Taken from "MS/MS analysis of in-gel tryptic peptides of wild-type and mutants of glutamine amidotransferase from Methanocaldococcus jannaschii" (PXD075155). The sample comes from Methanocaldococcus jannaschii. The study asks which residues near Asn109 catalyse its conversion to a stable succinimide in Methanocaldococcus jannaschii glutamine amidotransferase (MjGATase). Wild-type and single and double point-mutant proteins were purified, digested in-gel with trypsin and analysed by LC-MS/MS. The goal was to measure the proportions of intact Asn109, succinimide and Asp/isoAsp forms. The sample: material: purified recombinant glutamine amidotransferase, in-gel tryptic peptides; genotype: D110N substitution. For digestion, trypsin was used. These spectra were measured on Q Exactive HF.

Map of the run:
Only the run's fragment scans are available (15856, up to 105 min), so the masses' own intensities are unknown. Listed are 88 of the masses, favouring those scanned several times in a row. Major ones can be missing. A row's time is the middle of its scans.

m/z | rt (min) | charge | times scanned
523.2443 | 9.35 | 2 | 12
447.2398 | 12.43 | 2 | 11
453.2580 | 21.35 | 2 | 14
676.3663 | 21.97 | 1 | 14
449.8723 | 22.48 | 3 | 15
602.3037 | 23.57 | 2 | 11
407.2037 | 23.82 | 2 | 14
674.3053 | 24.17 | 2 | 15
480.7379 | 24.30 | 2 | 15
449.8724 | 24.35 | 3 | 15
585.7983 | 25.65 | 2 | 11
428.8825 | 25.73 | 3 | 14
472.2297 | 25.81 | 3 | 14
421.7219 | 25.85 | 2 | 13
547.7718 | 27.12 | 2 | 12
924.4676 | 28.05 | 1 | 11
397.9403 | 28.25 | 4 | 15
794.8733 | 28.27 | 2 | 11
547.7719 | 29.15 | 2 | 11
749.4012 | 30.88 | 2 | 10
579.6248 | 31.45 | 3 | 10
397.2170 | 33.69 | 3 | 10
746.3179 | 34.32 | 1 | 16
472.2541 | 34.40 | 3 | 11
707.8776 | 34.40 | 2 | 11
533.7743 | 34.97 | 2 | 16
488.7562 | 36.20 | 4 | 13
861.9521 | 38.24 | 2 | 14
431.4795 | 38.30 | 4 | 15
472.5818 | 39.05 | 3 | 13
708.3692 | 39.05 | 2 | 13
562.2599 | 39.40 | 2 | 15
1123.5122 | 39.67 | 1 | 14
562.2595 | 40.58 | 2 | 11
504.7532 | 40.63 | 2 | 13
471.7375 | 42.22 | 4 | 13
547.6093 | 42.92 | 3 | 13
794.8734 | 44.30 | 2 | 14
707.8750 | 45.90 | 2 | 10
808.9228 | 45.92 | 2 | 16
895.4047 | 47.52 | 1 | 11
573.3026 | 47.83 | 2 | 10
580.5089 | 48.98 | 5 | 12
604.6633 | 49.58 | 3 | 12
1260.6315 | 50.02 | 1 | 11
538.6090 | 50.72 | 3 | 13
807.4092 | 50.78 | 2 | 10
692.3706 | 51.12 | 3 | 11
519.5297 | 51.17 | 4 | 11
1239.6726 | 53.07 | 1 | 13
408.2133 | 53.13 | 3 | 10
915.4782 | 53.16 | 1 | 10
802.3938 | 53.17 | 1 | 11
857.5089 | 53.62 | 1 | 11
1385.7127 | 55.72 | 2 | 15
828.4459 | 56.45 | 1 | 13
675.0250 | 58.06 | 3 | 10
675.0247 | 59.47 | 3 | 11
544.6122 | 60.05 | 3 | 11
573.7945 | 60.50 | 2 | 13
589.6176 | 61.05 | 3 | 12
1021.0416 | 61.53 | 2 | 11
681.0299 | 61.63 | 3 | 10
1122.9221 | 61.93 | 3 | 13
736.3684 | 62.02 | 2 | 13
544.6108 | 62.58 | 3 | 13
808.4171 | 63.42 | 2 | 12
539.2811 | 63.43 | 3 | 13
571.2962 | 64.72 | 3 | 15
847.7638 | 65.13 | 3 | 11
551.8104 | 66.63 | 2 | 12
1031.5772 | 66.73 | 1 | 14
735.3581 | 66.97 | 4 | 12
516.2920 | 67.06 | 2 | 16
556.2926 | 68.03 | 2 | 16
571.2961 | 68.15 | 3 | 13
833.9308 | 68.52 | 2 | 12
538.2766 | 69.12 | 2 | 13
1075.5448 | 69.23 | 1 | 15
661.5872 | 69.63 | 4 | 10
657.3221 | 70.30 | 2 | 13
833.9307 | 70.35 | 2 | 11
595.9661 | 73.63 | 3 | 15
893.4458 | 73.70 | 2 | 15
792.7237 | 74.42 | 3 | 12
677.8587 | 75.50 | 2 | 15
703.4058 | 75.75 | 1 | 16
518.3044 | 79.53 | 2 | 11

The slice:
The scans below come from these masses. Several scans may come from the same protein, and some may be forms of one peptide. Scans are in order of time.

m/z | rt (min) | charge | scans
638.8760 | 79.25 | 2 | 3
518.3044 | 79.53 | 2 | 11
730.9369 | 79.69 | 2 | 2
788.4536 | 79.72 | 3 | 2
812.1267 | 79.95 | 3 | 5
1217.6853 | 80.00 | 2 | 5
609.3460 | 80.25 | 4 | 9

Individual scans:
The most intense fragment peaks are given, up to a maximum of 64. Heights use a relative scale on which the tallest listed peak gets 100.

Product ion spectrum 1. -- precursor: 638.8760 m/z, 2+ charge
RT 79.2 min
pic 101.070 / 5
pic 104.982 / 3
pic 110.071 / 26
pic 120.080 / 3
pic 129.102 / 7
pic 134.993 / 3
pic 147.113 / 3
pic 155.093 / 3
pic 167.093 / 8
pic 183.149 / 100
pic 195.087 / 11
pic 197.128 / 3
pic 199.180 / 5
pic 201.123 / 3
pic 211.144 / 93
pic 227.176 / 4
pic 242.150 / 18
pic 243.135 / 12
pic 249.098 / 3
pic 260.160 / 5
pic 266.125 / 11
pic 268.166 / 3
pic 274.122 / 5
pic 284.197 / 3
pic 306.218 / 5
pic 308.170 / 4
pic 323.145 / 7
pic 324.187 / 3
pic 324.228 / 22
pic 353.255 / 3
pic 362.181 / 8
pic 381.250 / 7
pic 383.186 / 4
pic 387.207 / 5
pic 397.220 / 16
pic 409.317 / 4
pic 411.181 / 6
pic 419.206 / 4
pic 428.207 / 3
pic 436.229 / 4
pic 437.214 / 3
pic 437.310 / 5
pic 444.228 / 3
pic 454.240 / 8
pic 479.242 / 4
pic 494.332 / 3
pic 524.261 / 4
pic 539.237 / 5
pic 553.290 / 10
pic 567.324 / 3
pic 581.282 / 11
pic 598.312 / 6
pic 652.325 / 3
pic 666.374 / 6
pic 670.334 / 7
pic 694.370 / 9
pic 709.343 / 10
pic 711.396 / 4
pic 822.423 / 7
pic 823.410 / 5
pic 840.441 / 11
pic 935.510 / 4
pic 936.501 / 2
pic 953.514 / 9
Shortlist:
#1 LPILGICLGHQL - high
Source protein: GMP synthase [glutamine-hydrolyzing] subunit A (guaAA, Q58970)
Identified fragments: 260.160 is y2 +QL; 397.220 is y3 +H; 454.240 is y4 +G; 567.324 is y5 +L; 670.334 is y6 +C; 840.441 is y8 +GI; 953.514 is y9 +L; 211.144 is b2 +LP; 324.228 is b3 +I; 437.310 is b4 +L; 494.332 is b5 +G; 242.150 is y2-H2O; 243.135 is y2-NH3; 436.229 is y4-H2O; 437.214 is y4-NH3; 823.410 is y8-NH3; 936.501 is y9-NH3; 306.218 is b3-H2O; 183.149 is a2; 409.317 is a4; 167.093 is int GH-CO; 195.087 is int GH; 199.180 is int IL-CO; 227.176 is int IL; 266.125 is int HQ; 274.122 is int GIC; 284.197 is int ILG; 308.170 is int LGH; 323.145 is int GHQ; 381.250 is int PILG; 387.207 is int LGIC; 411.181 is int CLGH; 101.070 is Imm-Q; 110.071 is Imm-H

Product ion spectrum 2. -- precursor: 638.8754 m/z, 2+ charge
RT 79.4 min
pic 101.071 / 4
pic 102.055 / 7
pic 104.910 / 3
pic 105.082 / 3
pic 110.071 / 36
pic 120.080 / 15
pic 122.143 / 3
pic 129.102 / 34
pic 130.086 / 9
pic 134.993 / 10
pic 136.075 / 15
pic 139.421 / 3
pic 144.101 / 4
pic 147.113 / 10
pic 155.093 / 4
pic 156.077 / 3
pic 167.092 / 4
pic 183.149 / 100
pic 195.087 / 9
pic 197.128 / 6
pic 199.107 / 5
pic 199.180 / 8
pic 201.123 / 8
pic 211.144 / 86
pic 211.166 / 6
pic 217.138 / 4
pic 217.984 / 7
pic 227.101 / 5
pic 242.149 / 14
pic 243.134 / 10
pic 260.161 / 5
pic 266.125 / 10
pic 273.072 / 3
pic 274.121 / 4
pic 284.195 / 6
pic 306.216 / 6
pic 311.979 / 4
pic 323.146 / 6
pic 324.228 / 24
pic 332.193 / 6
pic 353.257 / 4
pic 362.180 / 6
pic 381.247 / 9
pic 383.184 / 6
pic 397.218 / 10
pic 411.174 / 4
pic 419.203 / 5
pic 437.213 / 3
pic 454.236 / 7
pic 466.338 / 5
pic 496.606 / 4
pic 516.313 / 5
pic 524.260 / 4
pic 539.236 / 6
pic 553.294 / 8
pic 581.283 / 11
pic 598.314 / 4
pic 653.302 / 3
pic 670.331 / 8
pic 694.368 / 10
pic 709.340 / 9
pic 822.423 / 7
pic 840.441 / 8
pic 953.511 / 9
The same precursor as scan 1 and at about the same time. Shared peaks include scan 1's b2, b3, y2, y3, y4, y6, y8 and y9.
Shortlist:
#1 LPILGICLGHQL - high
Source protein: GMP synthase [glutamine-hydrolyzing] subunit A (guaAA, Q58970)
Identified fragments: 260.161 is y2 +QL; 397.218 is y3 +H; 454.236 is y4 +G; 670.331 is y6 +CL; 840.441 is y8 +GI; 953.511 is y9 +L; 211.144 is b2 +LP; 324.228 is b3 +I; 242.149 is y2-H2O; 243.134 is y2-NH3; 437.213 is y4-NH3; 653.302 is y6-NH3; 306.216 is b3-H2O; 183.149 is a2; 167.092 is int GH-CO; 195.087 is int GH; 266.125 is int HQ; 274.121 is int GIC; 284.195 is int ILG; 323.146 is int GHQ; 381.247 is int PILG; 101.071 is Imm-Q; 110.071 is Imm-H

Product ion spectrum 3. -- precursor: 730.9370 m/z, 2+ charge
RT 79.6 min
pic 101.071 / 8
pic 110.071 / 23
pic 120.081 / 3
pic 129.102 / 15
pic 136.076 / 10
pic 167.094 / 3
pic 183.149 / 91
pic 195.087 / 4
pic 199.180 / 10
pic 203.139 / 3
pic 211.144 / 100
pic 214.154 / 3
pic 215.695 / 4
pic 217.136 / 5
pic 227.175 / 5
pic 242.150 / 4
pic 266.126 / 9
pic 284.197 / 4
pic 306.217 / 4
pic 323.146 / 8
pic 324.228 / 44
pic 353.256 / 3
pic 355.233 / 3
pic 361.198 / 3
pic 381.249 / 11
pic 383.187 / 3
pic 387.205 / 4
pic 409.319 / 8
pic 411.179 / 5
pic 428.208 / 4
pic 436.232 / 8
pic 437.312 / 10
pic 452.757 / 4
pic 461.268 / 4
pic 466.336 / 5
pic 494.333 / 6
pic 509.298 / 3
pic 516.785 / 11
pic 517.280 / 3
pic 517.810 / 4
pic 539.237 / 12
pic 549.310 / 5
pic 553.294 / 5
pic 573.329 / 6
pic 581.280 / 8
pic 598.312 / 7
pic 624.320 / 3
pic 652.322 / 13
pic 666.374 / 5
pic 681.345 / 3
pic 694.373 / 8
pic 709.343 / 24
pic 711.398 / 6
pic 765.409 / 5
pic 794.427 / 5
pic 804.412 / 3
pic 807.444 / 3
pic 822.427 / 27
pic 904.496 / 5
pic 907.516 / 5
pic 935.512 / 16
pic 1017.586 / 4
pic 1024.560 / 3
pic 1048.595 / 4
Relative to scan 1, this peptide measures about 184.12 Da heavier. Shared peaks include that scan's b2, b3, b4 and b5. Moved by the same mass: that scan's y8 to 1024.560 (y10 here).
Shortlist:
#1 LPILGICLGHQLIA - high
Source protein: GMP synthase [glutamine-hydrolyzing] subunit A (guaAA, Q58970)
Identified fragments: 203.139 is y2 +IA; 1024.560 is y10; 211.144 is b2 +LP; 324.228 is b3 +I; 437.312 is b4 +L; 494.333 is b5 +G; 1017.586 is b10; 509.298 is b10++; 573.329 is b11++ +Q; 306.217 is b3-H2O; 183.149 is a2; 409.319 is a4; 466.336 is a5; 167.094 is int GH-CO; 195.087 is int GH; 199.180 is int IL-CO; 214.154 is int QL-CO; 227.175 is int IL; 242.150 is int QL; 266.126 is int HQ; 284.197 is int ILG; 323.146 is int GHQ; 355.233 is int QLI; 381.249 is int PILG; 387.205 is int LGIC; 411.179 is int CLGH; 436.232 is int LGHQ; 101.071 is Imm-Q; 110.071 is Imm-H

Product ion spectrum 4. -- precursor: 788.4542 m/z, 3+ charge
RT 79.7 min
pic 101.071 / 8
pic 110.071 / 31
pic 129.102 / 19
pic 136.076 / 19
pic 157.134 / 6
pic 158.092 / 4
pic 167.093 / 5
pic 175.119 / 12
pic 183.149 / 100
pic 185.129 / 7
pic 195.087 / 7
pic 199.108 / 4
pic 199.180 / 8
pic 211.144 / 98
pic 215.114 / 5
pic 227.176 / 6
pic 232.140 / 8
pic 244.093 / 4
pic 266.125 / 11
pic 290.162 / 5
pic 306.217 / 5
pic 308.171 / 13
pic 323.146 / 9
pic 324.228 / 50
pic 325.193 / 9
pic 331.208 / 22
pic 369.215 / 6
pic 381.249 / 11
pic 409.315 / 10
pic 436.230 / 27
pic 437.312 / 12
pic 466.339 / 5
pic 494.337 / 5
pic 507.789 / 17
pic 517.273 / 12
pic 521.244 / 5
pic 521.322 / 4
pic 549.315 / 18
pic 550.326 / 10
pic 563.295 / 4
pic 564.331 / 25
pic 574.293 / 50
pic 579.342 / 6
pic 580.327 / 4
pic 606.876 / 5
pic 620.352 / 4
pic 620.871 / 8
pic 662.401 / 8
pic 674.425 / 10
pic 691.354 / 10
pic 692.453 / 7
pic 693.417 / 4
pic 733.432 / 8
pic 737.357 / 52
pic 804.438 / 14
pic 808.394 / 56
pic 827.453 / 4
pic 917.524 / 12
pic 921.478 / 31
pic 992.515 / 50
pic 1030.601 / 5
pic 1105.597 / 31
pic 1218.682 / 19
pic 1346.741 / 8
Against scan 3, this peptide measures about 902.48 Da heavier. The peaks in common include scan 3's b2, b3, b4 and b5. Shifted by that mass: scan 3's y2 to 1105.597 (y11 here).
Shortlist:
#1 LPILGICLGHQLIALAYGGEVGR - fairly high
Source protein: GMP synthase [glutamine-hydrolyzing] subunit A (guaAA, Q58970)
Identified fragments: 175.119 is y1 +R; 232.140 is y2 +G; 331.208 is y3 +V; 517.273 is y5 +GE; 574.293 is y6 +G; 737.357 is y7 +Y; 808.394 is y8 +A; 921.478 is y9 +L; 992.515 is y10 +A; 1105.597 is y11 +I; 1218.682 is y12 +L; 1346.741 is y13 +Q; 827.453 is y16++ +LGH; 211.144 is b2 +LP; 324.228 is b3 +I; 437.312 is b4 +L; 494.337 is b5 +G; 158.092 is y1-NH3; 215.114 is y2-NH3; 306.217 is b3-H2O; 620.871 is b12-H2O++; 183.149 is a2; 409.315 is a4; 466.339 is a5; 157.134 is int IA-CO; 167.093 is int GH-CO; 185.129 is int IA; 195.087 is int GH; 199.180 is int IL-CO; 227.176 is int IL; 244.093 is int GGE; 266.125 is int HQ; 308.171 is int LGH; 323.146 is int GHQ; 381.249 is int PILG; 436.230 is int LGHQ; 101.071 is Imm-Q; 110.071 is Imm-H; 136.076 is Imm-Y

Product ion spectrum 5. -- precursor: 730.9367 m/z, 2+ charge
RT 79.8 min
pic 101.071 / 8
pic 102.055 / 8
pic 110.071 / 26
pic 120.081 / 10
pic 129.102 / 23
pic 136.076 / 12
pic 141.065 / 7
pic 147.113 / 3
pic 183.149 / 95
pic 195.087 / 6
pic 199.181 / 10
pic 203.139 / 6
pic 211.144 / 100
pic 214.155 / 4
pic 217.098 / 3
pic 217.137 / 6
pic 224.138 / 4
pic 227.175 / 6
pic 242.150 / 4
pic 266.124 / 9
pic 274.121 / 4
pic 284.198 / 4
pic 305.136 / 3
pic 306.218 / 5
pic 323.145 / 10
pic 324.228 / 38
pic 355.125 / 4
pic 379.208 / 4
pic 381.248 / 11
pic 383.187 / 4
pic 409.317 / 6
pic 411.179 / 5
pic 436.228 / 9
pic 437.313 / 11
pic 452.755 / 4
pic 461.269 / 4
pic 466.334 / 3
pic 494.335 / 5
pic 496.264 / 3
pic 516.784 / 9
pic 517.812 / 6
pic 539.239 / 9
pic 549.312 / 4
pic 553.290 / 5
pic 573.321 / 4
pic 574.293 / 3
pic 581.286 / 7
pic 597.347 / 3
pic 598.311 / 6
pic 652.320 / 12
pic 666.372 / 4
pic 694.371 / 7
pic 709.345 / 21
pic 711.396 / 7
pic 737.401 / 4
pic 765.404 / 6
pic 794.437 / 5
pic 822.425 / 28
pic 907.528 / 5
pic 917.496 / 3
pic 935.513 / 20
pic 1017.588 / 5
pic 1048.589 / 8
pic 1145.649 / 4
Same precursor as scan 3 and at about the same time. The peaks in common include that scan's b2, b3, b4, b5, b10 and y2.
Shortlist:
#1 LPILGICLGHQLIA - high
Source protein: GMP synthase [glutamine-hydrolyzing] subunit A (guaAA, Q58970)
Identified fragments: 203.139 is y2 +IA; 211.144 is b2 +LP; 324.228 is b3 +I; 437.313 is b4 +L; 494.335 is b5 +G; 1017.588 is b10; 1145.649 is b11 +Q; 306.218 is b3-H2O; 183.149 is a2; 409.317 is a4; 195.087 is int GH; 199.181 is int IL-CO; 214.155 is int QL-CO; 227.175 is int IL; 242.150 is int QL; 266.124 is int HQ; 274.121 is int GIC; 284.198 is int ILG; 323.145 is int GHQ; 379.208 is int HQL; 381.248 is int PILG; 411.179 is int CLGH; 436.228 is int LGHQ; 597.347 is int PILGIC; 101.071 is Imm-Q; 110.071 is Imm-H

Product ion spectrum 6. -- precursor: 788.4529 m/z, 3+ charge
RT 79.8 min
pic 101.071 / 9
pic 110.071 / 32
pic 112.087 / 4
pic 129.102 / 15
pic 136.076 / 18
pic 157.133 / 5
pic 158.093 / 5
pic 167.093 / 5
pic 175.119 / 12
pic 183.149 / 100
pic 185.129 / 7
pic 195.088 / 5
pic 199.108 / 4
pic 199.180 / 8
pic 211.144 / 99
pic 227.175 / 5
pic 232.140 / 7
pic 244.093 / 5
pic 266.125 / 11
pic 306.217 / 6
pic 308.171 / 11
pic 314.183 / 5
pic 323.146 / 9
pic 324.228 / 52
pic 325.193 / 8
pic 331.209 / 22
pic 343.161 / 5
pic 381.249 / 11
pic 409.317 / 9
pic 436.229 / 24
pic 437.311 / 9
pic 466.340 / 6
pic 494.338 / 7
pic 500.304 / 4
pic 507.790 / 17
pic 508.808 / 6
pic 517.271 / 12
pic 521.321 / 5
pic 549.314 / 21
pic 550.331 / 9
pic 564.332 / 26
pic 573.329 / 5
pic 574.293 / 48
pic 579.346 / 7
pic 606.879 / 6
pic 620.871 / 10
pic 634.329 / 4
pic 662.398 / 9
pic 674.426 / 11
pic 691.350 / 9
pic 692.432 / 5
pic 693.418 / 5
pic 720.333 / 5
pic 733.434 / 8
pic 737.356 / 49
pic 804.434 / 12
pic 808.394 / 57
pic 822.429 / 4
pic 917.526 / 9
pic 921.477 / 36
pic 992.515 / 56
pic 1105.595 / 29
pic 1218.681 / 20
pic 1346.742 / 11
Same precursor as scan 4 and at about the same time. The peaks in common include scan 4's y6, y7, y8, y9, y10, y11, y12 and y13.
Shortlist:
#1 LPILGICLGHQLIALAYGGEVGR - fairly high
Source protein: GMP synthase [glutamine-hydrolyzing] subunit A (guaAA, Q58970)
Identified fragments: 175.119 is y1 +R; 232.140 is y2 +G; 331.209 is y3 +V; 517.271 is y5 +GE; 574.293 is y6 +G; 737.356 is y7 +Y; 808.394 is y8 +A; 921.477 is y9 +L; 992.515 is y10 +A; 1105.595 is y11 +I; 1218.681 is y12 +L; 1346.742 is y13 +Q; 211.144 is b2 +LP; 324.228 is b3 +I; 437.311 is b4 +L; 494.338 is b5 +G; 573.329 is b11++; 158.093 is y1-NH3; 314.183 is y3-NH3; 720.333 is y7-NH3; 306.217 is b3-H2O; 620.871 is b12-H2O++; 183.149 is a2; 409.317 is a4; 466.340 is a5; 157.133 is int IA-CO; 167.093 is int GH-CO; 185.129 is int IA; 195.088 is int GH; 199.180 is int IL-CO; 227.175 is int IL; 244.093 is int GGE; 266.125 is int HQ; 308.171 is int LGH; 323.146 is int GHQ; 343.161 is int GGEV; 381.249 is int PILG; 436.229 is int LGHQ; 101.071 is Imm-Q; 110.071 is Imm-H; 112.087 is Imm-R-NH3; 136.076 is Imm-Y

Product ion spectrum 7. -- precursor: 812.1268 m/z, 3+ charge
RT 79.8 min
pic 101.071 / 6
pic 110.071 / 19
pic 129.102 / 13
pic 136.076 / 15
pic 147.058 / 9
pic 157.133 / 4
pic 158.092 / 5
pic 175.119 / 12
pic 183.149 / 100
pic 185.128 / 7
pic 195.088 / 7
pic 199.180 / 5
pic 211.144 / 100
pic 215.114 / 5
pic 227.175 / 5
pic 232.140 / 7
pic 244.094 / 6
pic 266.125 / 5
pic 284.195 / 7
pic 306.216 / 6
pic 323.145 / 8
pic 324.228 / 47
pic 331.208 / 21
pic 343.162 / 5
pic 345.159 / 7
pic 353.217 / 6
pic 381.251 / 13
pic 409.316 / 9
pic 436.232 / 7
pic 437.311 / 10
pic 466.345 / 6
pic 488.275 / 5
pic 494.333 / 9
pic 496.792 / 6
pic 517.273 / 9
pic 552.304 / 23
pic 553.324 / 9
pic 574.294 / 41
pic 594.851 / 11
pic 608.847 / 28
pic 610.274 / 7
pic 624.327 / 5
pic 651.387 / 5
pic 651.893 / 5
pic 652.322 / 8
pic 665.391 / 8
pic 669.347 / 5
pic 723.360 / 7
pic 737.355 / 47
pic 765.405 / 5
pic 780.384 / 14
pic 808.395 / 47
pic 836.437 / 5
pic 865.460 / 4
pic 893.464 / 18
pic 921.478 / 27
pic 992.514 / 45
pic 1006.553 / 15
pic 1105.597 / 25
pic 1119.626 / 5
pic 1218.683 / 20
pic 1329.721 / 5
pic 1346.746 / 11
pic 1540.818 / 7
Against scan 4, this peptide measures about 71.02 Da heavier. Recurring here: that scan's y6, y7, y8, y9, y10, y11, y12 and y13.
Shortlist:
#1 LPILGIC(pam)LGHQLIALAYGGEVGR - medium
Source protein: GMP synthase [glutamine-hydrolyzing] subunit A (guaAA, Q58970), if the peptide is right
Identified fragments: 175.119 is y1 +R; 232.140 is y2 +G; 331.208 is y3 +V; 517.273 is y5 +GE; 574.294 is y6 +G; 737.355 is y7 +Y; 808.395 is y8 +A; 921.478 is y9 +L; 992.514 is y10 +A; 1105.597 is y11 +I; 1218.683 is y12 +L; 1346.746 is y13 +Q; 1540.818 is y15 +GH; 211.144 is b2 +LP; 324.228 is b3 +I; 437.311 is b4 +L; 494.333 is b5 +G; 608.847 is b11++; 665.391 is b12++ +L; 158.092 is y1-NH3; 215.114 is y2-NH3; 1329.721 is y13-NH3; 306.216 is b3-H2O; 183.149 is a2; 409.316 is a4; 157.133 is int IA-CO; 185.128 is int IA; 195.088 is int GH; 199.180 is int IL-CO; 227.175 is int IL; 244.094 is int GGE; 266.125 is int HQ; 284.195 is int ILG; 323.145 is int GHQ; 343.162 is int GGEV; 345.159 is int GIC(pam); 381.251 is int PILG; 436.232 is int LGHQ; 101.071 is Imm-Q; 110.071 is Imm-H; 136.076 is Imm-Y

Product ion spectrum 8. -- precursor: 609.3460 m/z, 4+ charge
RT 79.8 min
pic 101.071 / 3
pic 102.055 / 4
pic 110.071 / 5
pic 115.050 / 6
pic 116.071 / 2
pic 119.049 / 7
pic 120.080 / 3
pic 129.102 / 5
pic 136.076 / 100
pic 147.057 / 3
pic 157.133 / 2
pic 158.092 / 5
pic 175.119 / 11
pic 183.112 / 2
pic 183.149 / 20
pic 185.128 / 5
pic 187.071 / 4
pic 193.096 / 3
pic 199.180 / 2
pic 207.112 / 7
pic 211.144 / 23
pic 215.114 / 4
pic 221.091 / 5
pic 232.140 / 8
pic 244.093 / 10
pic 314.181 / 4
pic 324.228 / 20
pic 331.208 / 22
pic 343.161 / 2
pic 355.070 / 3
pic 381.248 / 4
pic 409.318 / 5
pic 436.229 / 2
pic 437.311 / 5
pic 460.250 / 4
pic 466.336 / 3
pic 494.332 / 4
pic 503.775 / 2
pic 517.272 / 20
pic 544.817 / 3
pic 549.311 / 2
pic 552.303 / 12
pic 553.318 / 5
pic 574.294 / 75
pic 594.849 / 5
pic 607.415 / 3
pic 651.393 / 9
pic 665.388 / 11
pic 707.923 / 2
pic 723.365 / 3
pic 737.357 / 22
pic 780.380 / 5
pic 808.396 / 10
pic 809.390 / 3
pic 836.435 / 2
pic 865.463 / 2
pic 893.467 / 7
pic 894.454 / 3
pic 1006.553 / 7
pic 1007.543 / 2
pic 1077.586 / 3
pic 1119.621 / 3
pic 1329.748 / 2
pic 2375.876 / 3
Relative to scan 4, the neutral mass is about 71.01 Da heavier. Shared peaks include that scan's b5, y1, y2, y3, y5, y6, y7 and y8.
Shortlist:
#1 LPILGIC(pam)LGHQLIALAYGGEVGR - medium
Source protein: GMP synthase [glutamine-hydrolyzing] subunit A (guaAA, Q58970), if the peptide is right
Identified fragments: 175.119 is y1 +R; 232.140 is y2 +G; 331.208 is y3 +V; 460.250 is y4 +E; 517.272 is y5 +G; 574.294 is y6 +G; 737.357 is y7 +Y; 808.396 is y8 +A; 211.144 is b2 +LP; 324.228 is b3 +I; 437.311 is b4 +L; 494.332 is b5 +G; 607.415 is b6 +I; 544.817 is b10++; 665.388 is b12++ +QL; 158.092 is y1-NH3; 215.114 is y2-NH3; 314.181 is y3-NH3; 183.149 is a2; 409.318 is a4; 466.336 is a5; 115.050 is int GG; 157.133 is int IA-CO; 185.128 is int IA; 187.071 is int GE; 193.096 is int YG-CO; 221.091 is int YG; 244.093 is int GGE; 343.161 is int GGEV; 381.248 is int PILG; 436.229 is int LGHQ; 101.071 is Imm-Q; 102.055 is Imm-E; 110.071 is Imm-H; 136.076 is Imm-Y

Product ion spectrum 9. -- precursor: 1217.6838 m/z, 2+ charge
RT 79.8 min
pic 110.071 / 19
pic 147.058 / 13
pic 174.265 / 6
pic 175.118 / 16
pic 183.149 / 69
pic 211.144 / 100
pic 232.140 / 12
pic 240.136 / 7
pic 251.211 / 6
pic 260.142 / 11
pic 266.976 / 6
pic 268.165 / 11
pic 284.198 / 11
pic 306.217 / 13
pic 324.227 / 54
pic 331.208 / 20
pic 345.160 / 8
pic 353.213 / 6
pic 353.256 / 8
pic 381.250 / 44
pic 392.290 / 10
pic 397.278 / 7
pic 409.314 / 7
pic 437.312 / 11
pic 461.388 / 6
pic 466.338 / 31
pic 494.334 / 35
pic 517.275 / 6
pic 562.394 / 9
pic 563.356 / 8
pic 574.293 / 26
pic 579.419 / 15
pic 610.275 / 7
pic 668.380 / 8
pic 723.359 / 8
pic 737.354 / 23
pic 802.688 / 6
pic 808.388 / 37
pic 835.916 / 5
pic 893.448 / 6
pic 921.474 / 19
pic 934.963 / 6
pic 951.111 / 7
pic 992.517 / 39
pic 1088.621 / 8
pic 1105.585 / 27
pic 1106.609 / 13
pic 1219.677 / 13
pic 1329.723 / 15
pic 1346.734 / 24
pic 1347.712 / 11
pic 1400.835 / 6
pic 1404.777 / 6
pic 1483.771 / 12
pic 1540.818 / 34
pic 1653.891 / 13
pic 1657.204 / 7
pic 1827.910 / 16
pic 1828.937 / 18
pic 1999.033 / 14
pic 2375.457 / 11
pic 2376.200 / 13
Compared with scan 4, this peptide measures about 71.01 Da heavier. The peaks in common include scan 4's b2, b3, b4 and b5. Shifted by that mass: that scan's y7 to 808.388 (y8 here).
Shortlist:
#1 LPILGICLGHQLIALAYGGEVGRA - medium
Source protein: GMP synthase [glutamine-hydrolyzing] subunit A (guaAA, Q58970), if the peptide is right
Identified fragments: 808.388 is y8; 992.517 is y10 +LA; 211.144 is b2 +LP; 324.227 is b3 +I; 437.312 is b4 +L; 494.334 is b5 +G; 306.217 is b3-H2O; 183.149 is a2; 409.314 is a4; 466.338 is a5; 284.198 is int ILG; 381.250 is int PILG; 397.278 is int ILGI; 110.071 is Imm-H

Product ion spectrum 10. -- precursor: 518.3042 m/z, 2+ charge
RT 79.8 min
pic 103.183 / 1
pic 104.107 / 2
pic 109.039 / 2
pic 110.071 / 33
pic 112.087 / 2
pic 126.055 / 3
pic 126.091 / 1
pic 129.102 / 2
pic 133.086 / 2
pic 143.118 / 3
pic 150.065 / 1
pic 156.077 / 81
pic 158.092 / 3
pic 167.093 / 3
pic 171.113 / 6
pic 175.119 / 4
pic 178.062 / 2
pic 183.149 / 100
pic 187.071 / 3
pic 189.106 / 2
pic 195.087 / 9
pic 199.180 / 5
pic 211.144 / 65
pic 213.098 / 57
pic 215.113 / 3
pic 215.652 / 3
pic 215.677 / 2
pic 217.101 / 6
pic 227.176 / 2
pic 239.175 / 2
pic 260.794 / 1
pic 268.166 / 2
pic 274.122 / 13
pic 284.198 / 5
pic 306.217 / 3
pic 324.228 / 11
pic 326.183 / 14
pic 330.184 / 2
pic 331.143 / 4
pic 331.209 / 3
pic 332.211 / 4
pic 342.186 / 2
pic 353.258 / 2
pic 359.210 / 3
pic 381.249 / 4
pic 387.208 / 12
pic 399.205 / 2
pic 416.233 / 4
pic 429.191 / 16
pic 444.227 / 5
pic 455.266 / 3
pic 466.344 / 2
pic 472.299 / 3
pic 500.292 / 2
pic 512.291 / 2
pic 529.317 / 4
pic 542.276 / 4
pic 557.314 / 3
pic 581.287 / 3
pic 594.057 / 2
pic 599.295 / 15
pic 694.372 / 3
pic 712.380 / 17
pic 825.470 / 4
Relative to scan 2, this peptide measures about 241.14 Da lighter. Shared peaks include scan 2's b2 and b3. Moved by the same mass: scan 2's y3 to 156.077 (y1 here), y4 to 213.098 (y2 here), y6 to 429.191 (y4 here), y8 to 599.295 (y6 here), y9 to 712.380 (y7 here).
Shortlist:
#1 LPILGICLGH - high
Source protein: GMP synthase [glutamine-hydrolyzing] subunit A (guaAA, Q58970)
Identified fragments: 156.077 is y1 +H; 213.098 is y2 +G; 326.183 is y3 +L; 429.191 is y4 +C; 542.276 is y5 +I; 599.295 is y6 +G; 712.380 is y7 +L; 825.470 is y8 +I; 211.144 is b2 +LP; 324.228 is b3 +I; 195.087 is y2-H2O; 306.217 is b3-H2O; 183.149 is a2; 143.118 is int LG-CO; 171.113 is int LG; 189.106 is int IC-CO; 199.180 is int IL-CO; 217.101 is int IC; 227.176 is int IL; 274.122 is int GIC; 284.198 is int ILG; 330.184 is int ICL; 381.249 is int PILG; 387.208 is int LGIC; 110.071 is Imm-H

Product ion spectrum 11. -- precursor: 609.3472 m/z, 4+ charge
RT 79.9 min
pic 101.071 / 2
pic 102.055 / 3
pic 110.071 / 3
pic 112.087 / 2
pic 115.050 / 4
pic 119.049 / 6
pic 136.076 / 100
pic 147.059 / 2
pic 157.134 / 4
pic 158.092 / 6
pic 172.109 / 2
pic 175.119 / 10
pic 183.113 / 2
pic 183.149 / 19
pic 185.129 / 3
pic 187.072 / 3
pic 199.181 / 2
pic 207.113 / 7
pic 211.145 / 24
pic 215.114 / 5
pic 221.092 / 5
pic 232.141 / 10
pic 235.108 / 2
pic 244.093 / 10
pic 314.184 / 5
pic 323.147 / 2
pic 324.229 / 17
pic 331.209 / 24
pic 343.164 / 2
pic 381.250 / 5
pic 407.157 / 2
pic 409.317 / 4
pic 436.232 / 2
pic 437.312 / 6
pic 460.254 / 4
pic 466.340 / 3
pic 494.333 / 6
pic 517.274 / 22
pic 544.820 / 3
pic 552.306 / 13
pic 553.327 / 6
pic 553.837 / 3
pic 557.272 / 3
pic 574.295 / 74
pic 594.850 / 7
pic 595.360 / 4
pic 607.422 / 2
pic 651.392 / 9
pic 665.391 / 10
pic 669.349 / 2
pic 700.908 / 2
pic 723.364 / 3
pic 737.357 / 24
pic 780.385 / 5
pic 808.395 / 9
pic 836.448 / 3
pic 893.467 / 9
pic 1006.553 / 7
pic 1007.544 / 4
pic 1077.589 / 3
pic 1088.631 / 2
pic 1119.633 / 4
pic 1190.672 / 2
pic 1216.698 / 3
Compared with scan 4, this peptide measures about 71.02 Da heavier. Shared peaks include scan 4's b5, y1, y2, y3, y5, y6, y7 and y8.
Shortlist:
#1 LPILGIC(pam)LGHQLIALAYGGEVGR - medium
Source protein: GMP synthase [glutamine-hydrolyzing] subunit A (guaAA, Q58970), if the peptide is right
Identified fragments: 175.119 is y1 +R; 232.141 is y2 +G; 331.209 is y3 +V; 460.254 is y4 +E; 517.274 is y5 +G; 574.295 is y6 +G; 737.357 is y7 +Y; 808.395 is y8 +A; 211.145 is b2 +LP; 324.229 is b3 +I; 437.312 is b4 +L; 494.333 is b5 +G; 607.422 is b6 +I; 1088.631 is b10; 544.820 is b10++; 1216.698 is b11 +Q; 665.391 is b12++ +L; 158.092 is y1-NH3; 215.114 is y2-NH3; 314.184 is y3-NH3; 557.272 is y6-NH3; 183.149 is a2; 409.317 is a4; 466.340 is a5; 115.050 is int GG; 157.134 is int IA-CO; 185.129 is int IA; 187.072 is int GE; 207.113 is int AY-CO; 221.092 is int YG; 235.108 is int AY; 244.093 is int GGE; 323.147 is int GHQ; 343.164 is int GGEV; 381.250 is int PILG; 407.157 is int YGGE; 436.232 is int LGHQ; 101.071 is Imm-Q; 102.055 is Imm-E; 110.071 is Imm-H; 112.087 is Imm-R-NH3; 136.076 is Imm-Y

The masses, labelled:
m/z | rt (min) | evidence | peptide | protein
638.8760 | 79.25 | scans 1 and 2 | LPILGICLGHQL | guaAA
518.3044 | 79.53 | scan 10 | LPILGICLGH | guaAA
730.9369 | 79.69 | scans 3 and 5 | LPILGICLGHQLIA | guaAA
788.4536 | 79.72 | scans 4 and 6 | LPILGICLGHQLIALAYGGEVGR | guaAA
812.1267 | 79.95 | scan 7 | LPILGIC(pam)LGHQLIALAYGGEVGR (uncertain) | guaAA, if the peptide is right
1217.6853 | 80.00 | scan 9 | LPILGICLGHQLIALAYGGEVGRA (uncertain) | guaAA, if the peptide is right
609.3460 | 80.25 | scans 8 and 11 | LPILGIC(pam)LGHQLIALAYGGEVGR (uncertain) | guaAA, if the peptide is right

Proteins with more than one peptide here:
- Scans 1, 2, 3, 4, 5, 6 and 10: 4 peptides of GMP synthase [glutamine-hydrolyzing] subunit A (guaAA, Q58970). These scans cover residues 70-92 of its 188 residues. Scans 7, 8, 9 and 11 may belong here too.